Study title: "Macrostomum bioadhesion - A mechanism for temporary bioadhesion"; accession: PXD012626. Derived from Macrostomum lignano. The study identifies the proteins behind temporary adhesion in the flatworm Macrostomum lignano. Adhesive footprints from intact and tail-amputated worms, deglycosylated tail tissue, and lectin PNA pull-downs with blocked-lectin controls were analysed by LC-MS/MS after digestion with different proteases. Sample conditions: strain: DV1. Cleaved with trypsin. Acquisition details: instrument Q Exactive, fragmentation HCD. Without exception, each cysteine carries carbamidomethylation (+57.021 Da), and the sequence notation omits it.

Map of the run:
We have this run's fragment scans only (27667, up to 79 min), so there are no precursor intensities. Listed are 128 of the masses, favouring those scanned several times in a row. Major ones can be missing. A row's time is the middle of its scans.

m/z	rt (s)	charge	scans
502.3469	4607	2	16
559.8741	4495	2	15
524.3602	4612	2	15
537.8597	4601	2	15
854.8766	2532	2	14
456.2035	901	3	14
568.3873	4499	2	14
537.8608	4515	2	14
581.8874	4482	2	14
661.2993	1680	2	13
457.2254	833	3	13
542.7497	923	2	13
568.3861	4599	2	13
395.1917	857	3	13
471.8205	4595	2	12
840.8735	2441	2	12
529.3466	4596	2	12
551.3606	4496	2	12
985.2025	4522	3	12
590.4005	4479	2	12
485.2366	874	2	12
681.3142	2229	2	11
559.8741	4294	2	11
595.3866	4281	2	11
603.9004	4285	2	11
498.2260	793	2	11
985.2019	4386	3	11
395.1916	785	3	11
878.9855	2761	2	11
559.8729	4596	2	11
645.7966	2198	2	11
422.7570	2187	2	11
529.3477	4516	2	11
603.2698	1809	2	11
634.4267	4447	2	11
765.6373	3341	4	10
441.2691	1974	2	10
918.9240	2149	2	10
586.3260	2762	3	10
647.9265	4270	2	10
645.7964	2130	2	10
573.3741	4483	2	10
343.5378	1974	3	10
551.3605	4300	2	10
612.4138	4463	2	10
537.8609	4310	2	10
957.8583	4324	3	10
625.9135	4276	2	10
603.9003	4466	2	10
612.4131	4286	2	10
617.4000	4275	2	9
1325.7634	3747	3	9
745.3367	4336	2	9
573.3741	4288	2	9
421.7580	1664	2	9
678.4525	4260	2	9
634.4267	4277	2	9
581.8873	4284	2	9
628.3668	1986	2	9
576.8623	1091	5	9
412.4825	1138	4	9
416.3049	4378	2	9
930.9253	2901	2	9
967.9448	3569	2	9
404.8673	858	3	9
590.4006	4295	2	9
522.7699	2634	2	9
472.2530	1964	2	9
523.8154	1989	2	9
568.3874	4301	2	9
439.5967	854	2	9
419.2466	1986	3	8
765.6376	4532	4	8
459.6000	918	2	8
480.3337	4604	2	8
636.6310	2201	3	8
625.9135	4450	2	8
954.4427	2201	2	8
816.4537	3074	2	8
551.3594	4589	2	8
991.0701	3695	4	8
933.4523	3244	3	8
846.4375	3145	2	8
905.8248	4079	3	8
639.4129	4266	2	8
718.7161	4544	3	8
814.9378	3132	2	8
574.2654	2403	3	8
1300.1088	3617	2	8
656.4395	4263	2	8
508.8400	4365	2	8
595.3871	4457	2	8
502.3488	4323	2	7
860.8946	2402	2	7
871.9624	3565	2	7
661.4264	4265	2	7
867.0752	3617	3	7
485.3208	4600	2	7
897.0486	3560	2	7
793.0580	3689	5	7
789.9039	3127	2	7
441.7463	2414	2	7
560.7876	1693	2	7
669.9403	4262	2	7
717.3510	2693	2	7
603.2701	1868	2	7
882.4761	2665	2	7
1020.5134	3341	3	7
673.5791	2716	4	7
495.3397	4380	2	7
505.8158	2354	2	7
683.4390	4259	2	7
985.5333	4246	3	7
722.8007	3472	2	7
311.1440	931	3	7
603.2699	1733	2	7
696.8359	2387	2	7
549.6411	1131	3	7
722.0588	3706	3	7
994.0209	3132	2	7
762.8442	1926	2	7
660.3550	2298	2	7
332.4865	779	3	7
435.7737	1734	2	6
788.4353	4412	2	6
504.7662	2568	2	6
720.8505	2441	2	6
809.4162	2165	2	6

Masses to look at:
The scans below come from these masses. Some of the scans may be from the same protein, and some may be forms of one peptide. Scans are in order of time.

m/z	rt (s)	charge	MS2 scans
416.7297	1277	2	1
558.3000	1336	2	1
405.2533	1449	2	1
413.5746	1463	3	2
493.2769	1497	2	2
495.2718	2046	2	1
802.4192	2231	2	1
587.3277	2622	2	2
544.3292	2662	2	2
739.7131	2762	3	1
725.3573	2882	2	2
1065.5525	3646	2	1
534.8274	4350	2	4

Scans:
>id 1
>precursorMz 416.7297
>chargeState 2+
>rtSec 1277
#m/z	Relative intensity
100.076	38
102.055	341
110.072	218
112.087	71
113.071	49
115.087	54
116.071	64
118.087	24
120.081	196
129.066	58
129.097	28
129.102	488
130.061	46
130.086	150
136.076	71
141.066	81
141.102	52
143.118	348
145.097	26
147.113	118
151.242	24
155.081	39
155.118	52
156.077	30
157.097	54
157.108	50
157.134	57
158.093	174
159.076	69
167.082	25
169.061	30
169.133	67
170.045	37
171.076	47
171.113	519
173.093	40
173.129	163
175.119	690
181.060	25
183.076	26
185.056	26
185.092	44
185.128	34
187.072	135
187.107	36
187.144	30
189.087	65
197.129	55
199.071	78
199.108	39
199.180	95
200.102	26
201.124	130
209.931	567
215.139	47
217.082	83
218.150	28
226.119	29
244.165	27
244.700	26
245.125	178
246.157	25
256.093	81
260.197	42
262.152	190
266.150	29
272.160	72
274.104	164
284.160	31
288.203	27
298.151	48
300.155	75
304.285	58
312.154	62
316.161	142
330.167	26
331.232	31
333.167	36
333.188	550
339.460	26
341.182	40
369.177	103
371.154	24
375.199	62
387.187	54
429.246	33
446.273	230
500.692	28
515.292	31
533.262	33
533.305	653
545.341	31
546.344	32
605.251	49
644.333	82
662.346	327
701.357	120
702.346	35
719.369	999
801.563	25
Proposed peptide: LGESIASR (firm, 99%)
Fragment matches:
- imm. E, 102.055
- imm. R-NH3, 112.087
- internal AS-H2O, 141.066
- a2, 143.118
- y1-H2O, 157.108
- internal IA-CO, 157.134
- y1-NH3, 158.093
- internal AS, 159.076
- internal GE-H2O, 169.061
- b2, 171.113
- internal SI-CO, 173.129
- y1, 175.119
- internal IA, 185.128
- internal GE, 187.072
- internal ES-CO, 189.087
- internal ES-H2O, 199.071
- internal SI, 201.124
- internal ES, 217.082
- y2-NH3, 245.125
- internal GES-H2O, 256.093
- y2, 262.152
- a3, 272.160
- internal GES, 274.104
- b3, 300.155
- internal ESI-H2O, 312.154
- y3-NH3, 316.161
- internal ESI, 330.167
- y3, 333.188
- b4-H2O, 369.177
- b4, 387.187
- y4-NH3, 429.246
- y4, 446.273
- y5-H2O, 515.292
- y5, 533.305
- y6-H2O, 644.333
- y6, 662.346
- y7-H2O, 701.357
- y7-NH3, 702.346
- y7, 719.369

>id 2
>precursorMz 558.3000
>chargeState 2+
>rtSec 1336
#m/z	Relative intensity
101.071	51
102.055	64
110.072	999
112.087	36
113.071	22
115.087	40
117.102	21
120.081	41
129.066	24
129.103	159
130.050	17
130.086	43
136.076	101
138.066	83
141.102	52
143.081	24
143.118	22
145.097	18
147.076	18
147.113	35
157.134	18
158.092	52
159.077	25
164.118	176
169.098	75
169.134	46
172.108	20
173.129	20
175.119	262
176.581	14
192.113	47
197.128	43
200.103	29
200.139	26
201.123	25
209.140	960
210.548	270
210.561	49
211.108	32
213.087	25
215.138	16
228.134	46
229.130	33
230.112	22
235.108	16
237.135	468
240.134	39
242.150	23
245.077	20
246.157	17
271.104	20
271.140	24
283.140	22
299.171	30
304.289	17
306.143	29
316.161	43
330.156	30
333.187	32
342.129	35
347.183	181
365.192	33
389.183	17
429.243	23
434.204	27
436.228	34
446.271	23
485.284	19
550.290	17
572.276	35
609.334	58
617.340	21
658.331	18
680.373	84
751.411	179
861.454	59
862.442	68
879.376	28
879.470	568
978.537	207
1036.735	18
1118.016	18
Proposed peptide: HVQAAYLSAR (firm, 99%)
Fragment matches:
- imm. Q, 101.071
- imm. H, 110.072
- imm. R-NH3, 112.087
- internal AA-CO, 115.087
- imm. Y, 136.076
- internal AA, 143.081
- y1-NH3, 158.092
- internal SA, 159.077
- internal QA-CO, 172.108
- internal LS-CO, 173.129
- y1, 175.119
- internal QA, 200.103
- internal VQ-CO, 200.139
- internal LS, 201.123
- a2, 209.140
- internal VQ, 228.134
- y2-NH3, 229.130
- internal AY, 235.108
- b2, 237.135
- y2, 246.157
- internal QAA, 271.140
- internal VQA, 299.171
- internal AAY, 306.143
- y3-NH3, 316.161
- y3, 333.187
- b3-H2O, 347.183
- b3, 365.192
- y4-NH3, 429.243
- internal QAAY, 434.204
- b4, 436.228
- y4, 446.271
- y5, 609.334
- y6, 680.373
- y7, 751.411
- y8-H2O, 861.454
- y8-NH3, 862.442
- y8, 879.470
- y9, 978.537

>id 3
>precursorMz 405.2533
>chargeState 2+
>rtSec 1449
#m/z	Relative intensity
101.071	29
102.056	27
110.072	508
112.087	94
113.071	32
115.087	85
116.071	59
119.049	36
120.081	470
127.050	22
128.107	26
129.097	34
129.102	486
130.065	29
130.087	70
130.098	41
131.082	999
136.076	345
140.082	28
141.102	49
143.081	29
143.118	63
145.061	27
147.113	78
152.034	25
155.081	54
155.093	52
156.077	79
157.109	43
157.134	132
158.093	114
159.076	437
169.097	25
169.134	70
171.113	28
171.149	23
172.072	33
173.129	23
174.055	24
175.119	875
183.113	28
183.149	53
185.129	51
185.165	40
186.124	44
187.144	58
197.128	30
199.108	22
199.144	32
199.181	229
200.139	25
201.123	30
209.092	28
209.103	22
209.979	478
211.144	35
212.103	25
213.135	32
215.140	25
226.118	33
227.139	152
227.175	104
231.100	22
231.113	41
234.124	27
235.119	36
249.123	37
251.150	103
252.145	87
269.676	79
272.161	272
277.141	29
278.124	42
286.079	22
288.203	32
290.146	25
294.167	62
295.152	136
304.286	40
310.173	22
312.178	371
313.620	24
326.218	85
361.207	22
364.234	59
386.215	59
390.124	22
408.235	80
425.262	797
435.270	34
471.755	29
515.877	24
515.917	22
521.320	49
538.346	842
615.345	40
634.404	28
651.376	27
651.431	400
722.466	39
Proposed peptide: SALLLHR (firm, 99%)
Fragment matches:
- imm. H, 110.072
- imm. R-NH3, 112.087
- a2, 131.082
- y1-H2O, 157.109
- internal AL-CO, 157.134
- y1-NH3, 158.093
- b2, 159.076
- y1, 175.119
- internal AL, 185.129
- internal LL-CO, 199.181
- internal LL, 227.175
- internal LH, 251.150
- y4++, 269.676
- b3, 272.161
- y2-H2O, 294.167
- y2-NH3, 295.152
- y2, 312.178
- y5++, 326.218
- internal LLH, 364.234
- y3-NH3, 408.235
- y3, 425.262
- y4-NH3, 521.320
- y4, 538.346
- y5-NH3, 634.404
- y5, 651.431
- y6, 722.466

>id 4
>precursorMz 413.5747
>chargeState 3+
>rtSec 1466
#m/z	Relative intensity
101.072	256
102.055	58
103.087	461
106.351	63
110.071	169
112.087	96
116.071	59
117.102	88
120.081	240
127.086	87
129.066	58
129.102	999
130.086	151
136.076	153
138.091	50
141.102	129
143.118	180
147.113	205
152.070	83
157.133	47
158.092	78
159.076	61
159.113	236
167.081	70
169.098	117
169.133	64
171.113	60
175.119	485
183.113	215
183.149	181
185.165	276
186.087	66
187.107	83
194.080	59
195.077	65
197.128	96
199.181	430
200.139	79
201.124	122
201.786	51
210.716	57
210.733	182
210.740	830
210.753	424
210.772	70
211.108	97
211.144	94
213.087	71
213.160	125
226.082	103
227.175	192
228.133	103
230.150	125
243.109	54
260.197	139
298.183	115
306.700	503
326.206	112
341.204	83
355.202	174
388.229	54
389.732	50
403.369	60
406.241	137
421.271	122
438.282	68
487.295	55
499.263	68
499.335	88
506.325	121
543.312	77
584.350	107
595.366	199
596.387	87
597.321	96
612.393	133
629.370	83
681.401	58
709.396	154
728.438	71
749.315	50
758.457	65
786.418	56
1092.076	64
Proposed peptide: unassigned

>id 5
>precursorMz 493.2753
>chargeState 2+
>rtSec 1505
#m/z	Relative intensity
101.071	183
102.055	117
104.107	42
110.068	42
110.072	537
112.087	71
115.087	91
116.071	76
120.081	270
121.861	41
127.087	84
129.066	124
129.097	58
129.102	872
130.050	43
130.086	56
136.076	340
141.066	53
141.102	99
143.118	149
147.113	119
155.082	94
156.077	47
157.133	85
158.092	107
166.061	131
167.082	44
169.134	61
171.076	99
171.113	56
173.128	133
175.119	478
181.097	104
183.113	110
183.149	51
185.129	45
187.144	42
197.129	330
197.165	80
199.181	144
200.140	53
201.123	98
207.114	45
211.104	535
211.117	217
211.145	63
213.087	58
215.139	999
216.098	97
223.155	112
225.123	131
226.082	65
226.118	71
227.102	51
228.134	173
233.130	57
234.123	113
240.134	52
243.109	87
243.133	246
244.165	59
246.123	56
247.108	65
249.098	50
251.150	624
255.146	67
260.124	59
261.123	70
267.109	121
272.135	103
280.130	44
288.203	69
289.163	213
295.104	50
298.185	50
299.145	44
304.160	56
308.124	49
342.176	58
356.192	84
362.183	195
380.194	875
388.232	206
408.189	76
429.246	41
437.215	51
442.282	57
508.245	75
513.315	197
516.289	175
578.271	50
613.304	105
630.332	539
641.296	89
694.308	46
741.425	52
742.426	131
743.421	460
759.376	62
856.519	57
Proposed peptide: ELLNQVNR (firm, 99%)
Fragment matches:
- imm. Q, 101.071
- a1, 102.055
- imm. R-NH3, 112.087
- y1-NH3, 158.092
- y1, 175.119
- a2, 215.139
- b2-H2O, 225.123
- b2, 243.133
- y2-NH3, 272.135
- y2, 289.163
- internal NQV, 342.176
- internal LNQ, 356.192
- y3, 388.232
- y4, 516.289
- y5-NH3, 613.304
- y5, 630.332
- y6, 743.421

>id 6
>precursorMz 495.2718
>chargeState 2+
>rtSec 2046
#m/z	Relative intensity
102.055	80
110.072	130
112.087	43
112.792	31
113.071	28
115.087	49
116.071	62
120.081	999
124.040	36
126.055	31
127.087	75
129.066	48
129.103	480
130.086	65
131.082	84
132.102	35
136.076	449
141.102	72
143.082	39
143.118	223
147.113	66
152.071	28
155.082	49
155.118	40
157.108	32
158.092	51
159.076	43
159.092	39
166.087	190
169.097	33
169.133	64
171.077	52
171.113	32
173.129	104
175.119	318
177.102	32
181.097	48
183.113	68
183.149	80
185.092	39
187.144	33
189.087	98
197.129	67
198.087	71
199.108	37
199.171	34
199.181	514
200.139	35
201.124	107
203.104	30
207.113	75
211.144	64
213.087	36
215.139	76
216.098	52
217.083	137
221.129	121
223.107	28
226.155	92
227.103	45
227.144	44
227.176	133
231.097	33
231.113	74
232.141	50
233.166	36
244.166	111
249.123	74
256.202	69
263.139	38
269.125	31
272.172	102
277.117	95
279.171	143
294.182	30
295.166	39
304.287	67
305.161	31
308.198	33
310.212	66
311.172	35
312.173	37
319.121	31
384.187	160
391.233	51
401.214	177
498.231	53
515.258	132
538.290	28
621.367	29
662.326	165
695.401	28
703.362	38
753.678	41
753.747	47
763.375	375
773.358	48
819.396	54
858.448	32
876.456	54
Proposed peptide: LLTFNPER (good, 90%)
Fragment matches:
- imm. E, 102.055
- imm. R-NH3, 112.087
- imm. F, 120.081
- y1-H2O, 157.108
- y1-NH3, 158.092
- y1, 175.119
- a2, 199.181
- b2, 227.176
- b3-H2O, 310.212
- y3-NH3, 384.187
- y3, 401.214
- y4-NH3, 498.231
- y4, 515.258
- y5, 662.326
- y6, 763.375
- y7-H2O, 858.448
- y7, 876.456

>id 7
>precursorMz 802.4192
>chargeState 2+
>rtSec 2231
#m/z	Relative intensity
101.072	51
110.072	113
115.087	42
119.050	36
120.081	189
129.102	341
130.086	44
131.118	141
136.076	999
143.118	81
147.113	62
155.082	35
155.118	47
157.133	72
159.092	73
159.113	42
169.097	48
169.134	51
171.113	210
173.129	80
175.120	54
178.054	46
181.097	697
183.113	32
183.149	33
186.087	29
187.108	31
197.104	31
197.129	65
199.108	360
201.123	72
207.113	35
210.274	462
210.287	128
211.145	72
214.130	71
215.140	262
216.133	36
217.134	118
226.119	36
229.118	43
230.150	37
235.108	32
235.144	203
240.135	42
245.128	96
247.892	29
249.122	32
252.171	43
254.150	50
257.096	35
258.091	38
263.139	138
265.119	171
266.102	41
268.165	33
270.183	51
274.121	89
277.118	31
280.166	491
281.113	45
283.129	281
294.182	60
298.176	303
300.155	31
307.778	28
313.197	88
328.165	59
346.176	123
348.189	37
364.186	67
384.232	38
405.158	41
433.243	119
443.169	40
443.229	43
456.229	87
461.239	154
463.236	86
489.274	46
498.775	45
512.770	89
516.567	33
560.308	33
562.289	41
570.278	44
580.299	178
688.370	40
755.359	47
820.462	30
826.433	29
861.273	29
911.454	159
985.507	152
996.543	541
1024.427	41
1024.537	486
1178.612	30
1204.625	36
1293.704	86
Proposed peptide: none found

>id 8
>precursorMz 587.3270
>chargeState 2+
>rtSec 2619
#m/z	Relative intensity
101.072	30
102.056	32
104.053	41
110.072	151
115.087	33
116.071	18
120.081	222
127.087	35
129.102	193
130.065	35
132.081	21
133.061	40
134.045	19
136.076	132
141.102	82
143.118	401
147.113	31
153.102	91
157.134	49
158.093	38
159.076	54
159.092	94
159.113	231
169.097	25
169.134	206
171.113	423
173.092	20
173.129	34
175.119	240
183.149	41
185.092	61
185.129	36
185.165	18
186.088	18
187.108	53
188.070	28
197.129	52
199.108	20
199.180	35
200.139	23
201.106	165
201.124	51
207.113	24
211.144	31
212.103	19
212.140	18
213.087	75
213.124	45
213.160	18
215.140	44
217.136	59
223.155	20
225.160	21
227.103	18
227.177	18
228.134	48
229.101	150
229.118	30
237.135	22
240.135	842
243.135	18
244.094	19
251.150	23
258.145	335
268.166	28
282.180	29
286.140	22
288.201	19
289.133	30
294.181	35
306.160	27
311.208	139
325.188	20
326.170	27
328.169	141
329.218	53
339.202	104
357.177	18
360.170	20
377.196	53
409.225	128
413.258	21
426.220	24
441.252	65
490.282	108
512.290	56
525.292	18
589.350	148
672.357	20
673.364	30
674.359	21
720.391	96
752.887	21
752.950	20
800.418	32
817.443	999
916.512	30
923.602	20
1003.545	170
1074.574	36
Proposed peptide: VASVPMVLAMR (firm, 99%)
Fragment matches:
- imm. M, 104.053
- a2, 143.118
- b2-H2O, 153.102
- internal LA-CO, 157.134
- y1-NH3, 158.093
- internal AS, 159.076
- internal SV-CO, 159.113
- internal SV-H2O, 169.097
- internal VP-CO, 169.134
- b2, 171.113
- y1, 175.119
- internal LA, 185.129
- internal VL-CO, 185.165
- internal SV, 187.108
- internal VP, 197.129
- internal PM-CO, 201.106
- internal VL, 213.160
- internal PM, 229.101
- b3-H2O, 240.135
- b3, 258.145
- y2-NH3, 289.133
- y2, 306.160
- internal VPM, 328.169
- b4-H2O, 339.202
- y3-NH3, 360.170
- y3, 377.196
- y7++, 409.225
- internal PMVL, 441.252
- y4, 490.282
- internal PMVLA, 512.290
- y5, 589.350
- y6, 720.391
- y7-NH3, 800.418
- y7, 817.443
- y8, 916.512
- y9, 1003.545
- y10, 1074.574

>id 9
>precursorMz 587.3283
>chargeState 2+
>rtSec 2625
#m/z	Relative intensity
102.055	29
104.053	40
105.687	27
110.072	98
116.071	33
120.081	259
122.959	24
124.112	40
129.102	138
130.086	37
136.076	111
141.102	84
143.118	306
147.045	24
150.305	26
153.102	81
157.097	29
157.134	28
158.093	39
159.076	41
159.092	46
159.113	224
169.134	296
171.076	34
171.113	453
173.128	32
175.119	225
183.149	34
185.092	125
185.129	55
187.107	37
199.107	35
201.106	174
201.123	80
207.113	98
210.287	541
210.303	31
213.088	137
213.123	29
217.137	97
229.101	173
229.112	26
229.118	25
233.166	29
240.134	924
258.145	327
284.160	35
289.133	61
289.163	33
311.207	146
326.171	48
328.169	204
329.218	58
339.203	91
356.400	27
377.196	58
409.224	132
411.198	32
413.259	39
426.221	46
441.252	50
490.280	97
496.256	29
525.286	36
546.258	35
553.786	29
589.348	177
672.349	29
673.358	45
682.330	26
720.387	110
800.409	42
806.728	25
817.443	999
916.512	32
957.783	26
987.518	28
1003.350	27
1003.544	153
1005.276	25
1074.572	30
The same precursor as scan 8 and at about the same time. Recurring here: scan 8's y4, y5, y6, y7, y7++, y8, y9 and y10.
Proposed peptide: VASVPMVLAMR (firm, 99%)
Fragment matches:
- imm. M, 104.053
- a2, 143.118
- b2-H2O, 153.102
- internal LA-CO, 157.134
- y1-NH3, 158.093
- internal AS, 159.076
- internal SV-CO, 159.113
- b2, 171.113
- y1, 175.119
- internal LA, 185.129
- internal SV, 187.107
- internal PM-CO, 201.106
- internal PM, 229.101
- b3-H2O, 240.134
- b3, 258.145
- internal SVP, 284.160
- y2-NH3, 289.133
- internal VPM, 328.169
- b4-H2O, 339.203
- y3, 377.196
- y7++, 409.224
- internal PMVL, 441.252
- y4, 490.280
- y5, 589.348
- y6, 720.387
- y7-NH3, 800.409
- y7, 817.443
- y8, 916.512
- y9, 1003.544
- y10, 1074.572

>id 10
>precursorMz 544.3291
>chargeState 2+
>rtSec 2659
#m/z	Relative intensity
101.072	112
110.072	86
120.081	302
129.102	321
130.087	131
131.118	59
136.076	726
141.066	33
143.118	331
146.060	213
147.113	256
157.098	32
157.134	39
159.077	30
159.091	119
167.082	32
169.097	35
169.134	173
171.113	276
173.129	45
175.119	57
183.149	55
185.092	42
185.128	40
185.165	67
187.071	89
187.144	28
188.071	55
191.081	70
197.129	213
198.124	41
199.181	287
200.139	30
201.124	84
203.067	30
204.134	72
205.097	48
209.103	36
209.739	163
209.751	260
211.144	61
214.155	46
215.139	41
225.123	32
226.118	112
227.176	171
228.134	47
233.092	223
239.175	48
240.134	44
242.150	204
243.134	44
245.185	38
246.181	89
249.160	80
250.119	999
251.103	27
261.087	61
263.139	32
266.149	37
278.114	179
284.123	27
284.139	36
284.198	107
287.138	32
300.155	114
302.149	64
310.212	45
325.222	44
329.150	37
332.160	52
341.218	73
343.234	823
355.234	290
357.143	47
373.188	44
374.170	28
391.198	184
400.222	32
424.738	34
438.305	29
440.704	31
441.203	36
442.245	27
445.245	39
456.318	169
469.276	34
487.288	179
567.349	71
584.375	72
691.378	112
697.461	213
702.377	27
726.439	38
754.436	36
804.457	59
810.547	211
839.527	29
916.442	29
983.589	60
Proposed peptide: NYLLQLPVK (firm, 99%)
Fragment matches:
- imm. Q, 101.072
- y1-H2O, 129.102
- y1-NH3, 130.087
- imm. Y, 136.076
- y1, 147.113
- y2, 246.181
- a2, 250.119
- b2-NH3, 261.087
- b2, 278.114
- internal LPV, 310.212
- y3-H2O, 325.222
- y3, 343.234
- internal LLQ, 355.234
- b3-H2O, 373.188
- b3-NH3, 374.170
- b3, 391.198
- y4-H2O, 438.305
- y4, 456.318
- y5-NH3, 567.349
- y5, 584.375
- y6, 697.461
- y7, 810.547

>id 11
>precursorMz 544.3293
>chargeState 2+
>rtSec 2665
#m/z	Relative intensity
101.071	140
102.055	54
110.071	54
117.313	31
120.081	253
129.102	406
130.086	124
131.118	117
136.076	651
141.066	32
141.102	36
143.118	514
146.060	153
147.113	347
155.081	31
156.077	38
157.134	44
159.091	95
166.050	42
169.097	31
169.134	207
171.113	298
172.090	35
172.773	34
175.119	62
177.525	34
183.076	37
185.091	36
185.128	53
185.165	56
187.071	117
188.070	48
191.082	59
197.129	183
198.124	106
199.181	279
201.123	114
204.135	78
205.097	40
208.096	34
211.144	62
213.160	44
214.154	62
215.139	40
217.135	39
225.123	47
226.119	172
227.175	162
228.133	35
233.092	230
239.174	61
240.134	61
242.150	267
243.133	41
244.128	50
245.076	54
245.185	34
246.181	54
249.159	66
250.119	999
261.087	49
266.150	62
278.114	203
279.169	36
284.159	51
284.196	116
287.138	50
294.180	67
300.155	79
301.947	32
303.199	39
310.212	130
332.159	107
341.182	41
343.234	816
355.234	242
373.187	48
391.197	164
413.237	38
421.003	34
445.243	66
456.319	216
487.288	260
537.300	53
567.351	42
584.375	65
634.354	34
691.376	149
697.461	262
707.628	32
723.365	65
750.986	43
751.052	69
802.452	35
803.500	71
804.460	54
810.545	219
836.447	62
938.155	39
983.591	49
Same precursor as scan 10 and at about the same time. Shared peaks include that scan's b3, y1, y2, y3, y4, y5, y6 and y7.
Proposed peptide: NYLLQLPVK (firm, 99%)
Fragment matches:
- imm. Q, 101.071
- y1-H2O, 129.102
- y1-NH3, 130.086
- imm. Y, 136.076
- y1, 147.113
- y2, 246.181
- a2, 250.119
- b2-NH3, 261.087
- b2, 278.114
- internal LPV, 310.212
- y3, 343.234
- internal LLQ, 355.234
- b3-H2O, 373.187
- b3, 391.197
- y4, 456.319
- y5-NH3, 567.351
- y5, 584.375
- y6, 697.461
- y7, 810.545

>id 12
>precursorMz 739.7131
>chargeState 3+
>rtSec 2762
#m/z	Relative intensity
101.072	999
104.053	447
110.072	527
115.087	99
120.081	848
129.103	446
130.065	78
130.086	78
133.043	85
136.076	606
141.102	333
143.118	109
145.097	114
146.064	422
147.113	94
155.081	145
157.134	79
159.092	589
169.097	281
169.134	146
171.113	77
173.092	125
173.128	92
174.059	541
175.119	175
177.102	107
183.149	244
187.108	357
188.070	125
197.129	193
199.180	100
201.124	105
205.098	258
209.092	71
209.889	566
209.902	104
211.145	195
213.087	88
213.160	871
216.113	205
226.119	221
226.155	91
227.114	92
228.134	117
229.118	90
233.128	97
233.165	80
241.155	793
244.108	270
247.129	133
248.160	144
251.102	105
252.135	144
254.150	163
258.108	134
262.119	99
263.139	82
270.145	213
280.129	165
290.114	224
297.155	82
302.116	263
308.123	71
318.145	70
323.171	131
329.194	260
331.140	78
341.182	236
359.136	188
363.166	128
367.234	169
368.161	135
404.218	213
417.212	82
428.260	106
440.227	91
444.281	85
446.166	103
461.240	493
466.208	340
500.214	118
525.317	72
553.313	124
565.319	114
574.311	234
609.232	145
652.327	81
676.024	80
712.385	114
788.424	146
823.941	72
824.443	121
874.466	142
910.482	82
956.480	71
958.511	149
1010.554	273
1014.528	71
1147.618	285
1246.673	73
Proposed peptide: [+42.0106]-MQPATAVETVHGQLFHVGPR (firm, 99%)
Fragment matches:
- imm. Q, 101.072
- imm. M, 104.053
- imm. H, 110.072
- imm. F, 120.081
- a1, 146.064
- b1, 174.059
- y1, 175.119
- internal PAT-H2O, 252.135
- internal VGP, 254.150
- internal PAT, 270.145
- internal QPA, 297.155
- b2, 302.116
- y3, 329.194
- internal PATA, 341.182
- y4, 428.260
- y5, 565.319
- y10++, 574.311
- y6, 712.385
- y14++, 788.424
- y15++, 823.941
- y15++ 13C, 824.443
- y16++, 874.466
- y18++, 958.511
- y9, 1010.554
- y10, 1147.618
- y11, 1246.673

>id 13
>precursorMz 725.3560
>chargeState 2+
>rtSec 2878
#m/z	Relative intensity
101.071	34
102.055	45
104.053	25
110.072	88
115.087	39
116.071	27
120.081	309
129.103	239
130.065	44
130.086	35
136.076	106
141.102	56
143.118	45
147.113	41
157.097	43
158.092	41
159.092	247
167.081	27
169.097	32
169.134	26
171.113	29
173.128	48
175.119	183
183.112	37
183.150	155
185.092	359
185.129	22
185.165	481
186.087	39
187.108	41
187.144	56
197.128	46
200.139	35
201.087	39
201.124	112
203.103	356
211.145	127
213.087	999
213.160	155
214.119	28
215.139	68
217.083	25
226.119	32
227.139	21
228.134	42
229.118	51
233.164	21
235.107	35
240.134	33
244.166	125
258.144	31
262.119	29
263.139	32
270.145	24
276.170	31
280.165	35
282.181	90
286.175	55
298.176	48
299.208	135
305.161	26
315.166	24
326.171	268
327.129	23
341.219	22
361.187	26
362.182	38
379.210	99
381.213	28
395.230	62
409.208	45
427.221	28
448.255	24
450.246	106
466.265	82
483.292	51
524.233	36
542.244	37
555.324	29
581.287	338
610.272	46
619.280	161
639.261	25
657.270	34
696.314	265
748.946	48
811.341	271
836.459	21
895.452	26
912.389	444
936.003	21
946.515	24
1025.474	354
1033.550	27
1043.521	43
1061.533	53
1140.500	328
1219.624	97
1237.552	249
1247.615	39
Proposed peptide: VLPDLTDDMAGFR (firm, 99%)
Fragment matches:
- imm. M, 104.053
- imm. F, 120.081
- y1-NH3, 158.092
- y1, 175.119
- a2, 185.165
- b2, 213.160
- y2-NH3, 305.161
- internal LPD, 326.171
- y3-NH3, 362.182
- y3, 379.210
- internal PDLT, 427.221
- y4, 450.246
- internal PDLTD, 542.244
- y5, 581.287
- y11-H2O++, 610.272
- y11++, 619.280
- internal PDLTDD, 657.270
- y6, 696.314
- y7, 811.341
- y8, 912.389
- y9, 1025.474
- y10, 1140.500
- y11, 1237.552

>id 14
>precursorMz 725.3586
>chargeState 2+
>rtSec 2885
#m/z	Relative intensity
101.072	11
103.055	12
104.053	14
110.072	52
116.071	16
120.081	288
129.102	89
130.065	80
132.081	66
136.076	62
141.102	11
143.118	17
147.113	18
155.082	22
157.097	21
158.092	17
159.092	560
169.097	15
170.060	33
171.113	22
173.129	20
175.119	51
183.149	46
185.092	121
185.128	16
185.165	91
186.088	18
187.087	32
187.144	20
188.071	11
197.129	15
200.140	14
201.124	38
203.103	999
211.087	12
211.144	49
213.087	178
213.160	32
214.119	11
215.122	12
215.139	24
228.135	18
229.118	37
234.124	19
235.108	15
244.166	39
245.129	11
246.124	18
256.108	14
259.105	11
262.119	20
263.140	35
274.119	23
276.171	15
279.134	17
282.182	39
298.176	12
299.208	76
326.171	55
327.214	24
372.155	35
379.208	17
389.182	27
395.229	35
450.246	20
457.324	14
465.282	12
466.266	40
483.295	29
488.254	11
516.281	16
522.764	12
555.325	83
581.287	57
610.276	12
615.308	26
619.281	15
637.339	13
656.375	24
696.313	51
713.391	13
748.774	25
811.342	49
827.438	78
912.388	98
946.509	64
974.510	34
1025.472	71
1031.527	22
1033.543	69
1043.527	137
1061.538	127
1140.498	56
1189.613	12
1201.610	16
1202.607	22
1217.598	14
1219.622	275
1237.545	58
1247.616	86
The same precursor as scan 13 and at about the same time. Shared peaks include that scan's y5, y6, y7, y8, y9, y10, y11 and y11++.
Proposed peptide: VLPDLTDDMAGFR (firm, 99%)
Fragment matches:
- imm. M, 104.053
- imm. F, 120.081
- y1-NH3, 158.092
- y1, 175.119
- a2, 185.165
- b2, 213.160
- y3, 379.208
- y4, 450.246
- y5, 581.287
- y11-H2O++, 610.276
- y11++, 619.281
- y6, 696.313
- y7, 811.342
- y8, 912.388
- y9, 1025.472
- y10, 1140.498
- y11, 1237.545

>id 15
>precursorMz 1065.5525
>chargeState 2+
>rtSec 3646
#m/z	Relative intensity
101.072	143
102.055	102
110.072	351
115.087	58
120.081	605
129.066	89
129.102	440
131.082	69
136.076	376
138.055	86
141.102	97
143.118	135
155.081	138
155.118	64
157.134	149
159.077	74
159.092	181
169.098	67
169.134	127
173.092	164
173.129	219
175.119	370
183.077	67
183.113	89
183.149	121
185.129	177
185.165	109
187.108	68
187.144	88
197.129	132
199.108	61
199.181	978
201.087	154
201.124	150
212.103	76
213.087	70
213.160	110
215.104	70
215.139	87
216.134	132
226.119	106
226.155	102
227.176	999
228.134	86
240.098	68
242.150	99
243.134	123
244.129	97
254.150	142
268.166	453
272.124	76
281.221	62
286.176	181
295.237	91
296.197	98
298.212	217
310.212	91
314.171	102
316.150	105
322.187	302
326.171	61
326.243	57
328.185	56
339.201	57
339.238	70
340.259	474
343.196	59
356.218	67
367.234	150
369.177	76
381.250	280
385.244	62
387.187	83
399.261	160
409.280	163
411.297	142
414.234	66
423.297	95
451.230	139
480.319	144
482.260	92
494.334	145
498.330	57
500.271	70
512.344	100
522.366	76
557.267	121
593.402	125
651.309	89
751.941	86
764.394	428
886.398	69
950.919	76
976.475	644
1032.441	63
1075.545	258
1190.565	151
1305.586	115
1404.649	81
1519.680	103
Proposed peptide: LLLATVDVDDVPDLAEEFR (firm, 99%)
Fragment matches:
- imm. E, 102.055
- imm. F, 120.081
- y1, 175.119
- a2, 199.181
- b2, 227.176
- internal LAT-H2O, 268.166
- internal LAT, 286.176
- internal LLA, 298.212
- internal VDV, 314.171
- internal TVD, 316.150
- y2, 322.187
- internal PDL, 326.171
- b3, 340.259
- internal LATV, 385.244
- internal ATVD, 387.187
- internal LLAT, 399.261
- b4, 411.297
- y3, 451.230
- b5-H2O, 494.334
- b5, 512.344
- b6-H2O, 593.402
- y5, 651.309
- y6, 764.394
- y8, 976.475
- y9, 1075.545
- y10, 1190.565
- y11, 1305.586
- y12, 1404.649
- y13, 1519.680

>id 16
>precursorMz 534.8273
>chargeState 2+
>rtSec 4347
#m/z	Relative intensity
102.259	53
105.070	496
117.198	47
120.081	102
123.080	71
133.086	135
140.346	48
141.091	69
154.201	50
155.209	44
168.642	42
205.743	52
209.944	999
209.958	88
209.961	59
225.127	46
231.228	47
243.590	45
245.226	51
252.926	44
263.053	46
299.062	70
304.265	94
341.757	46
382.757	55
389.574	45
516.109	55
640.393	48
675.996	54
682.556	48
Proposed peptide: unassigned

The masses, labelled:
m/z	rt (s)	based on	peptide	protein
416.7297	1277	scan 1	LGESIASR	Golgi-associated plant pathogenesis-related protein 1 (A0A267EIY9)
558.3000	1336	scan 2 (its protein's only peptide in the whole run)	HVQAAYLSAR	Cytochrome b-c1 complex subunit 7 (A0A267G9A2) (rests on one peptide)
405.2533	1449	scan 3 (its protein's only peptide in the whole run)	SALLLHR	RING-CH-type domain-containing protein (A0A1I8JS93) (rests on one peptide)
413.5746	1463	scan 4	no label	-
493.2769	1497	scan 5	ELLNQVNR	Golgi-associated plant pathogenesis-related protein 1 (A0A267EIY9)
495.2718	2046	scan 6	LLTFNPER	Mitogen-activated protein kinase (A0A1I8HRR7)
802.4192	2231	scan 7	no label	-
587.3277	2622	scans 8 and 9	VASVPMVLAMR	Thioredoxin domain-containing protein (A0A267E7M0)
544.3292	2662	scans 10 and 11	NYLLQLPVK	Mitogen-activated protein kinase (A0A1I8HRR7)
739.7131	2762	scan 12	[+42.0106]-MQPATAVETVHGQLFHVGPR	Mitogen-activated protein kinase (A0A1I8HRR7)
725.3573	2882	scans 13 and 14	VLPDLTDDMAGFR	Golgi-associated plant pathogenesis-related protein 1 (A0A267EIY9)
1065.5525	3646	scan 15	LLLATVDVDDVPDLAEEFR	Thioredoxin domain-containing protein (A0A267E7M0)
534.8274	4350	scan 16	no label	-

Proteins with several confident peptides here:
- Scans 1, 5, 13 and 14: 3 peptides of Golgi-associated plant pathogenesis-related protein 1 (BOX15_Mlig033836g1, A0A267EIY9). These scans cover residues 178-190, 270-277 and 322-329 of its 420 residues.
- Scans 6, 10, 11 and 12: 3 peptides of Mitogen-activated protein kinase (A0A1I8HRR7). These scans cover residues 931-950, 1188-1196 and 1219-1226 of its 4130 residues.
- Scans 8, 9 and 15: 2 peptides of Thioredoxin domain-containing protein (BOX15_Mlig016216g1, A0A267E7M0). These scans cover residues 144-173 of its 203 residues.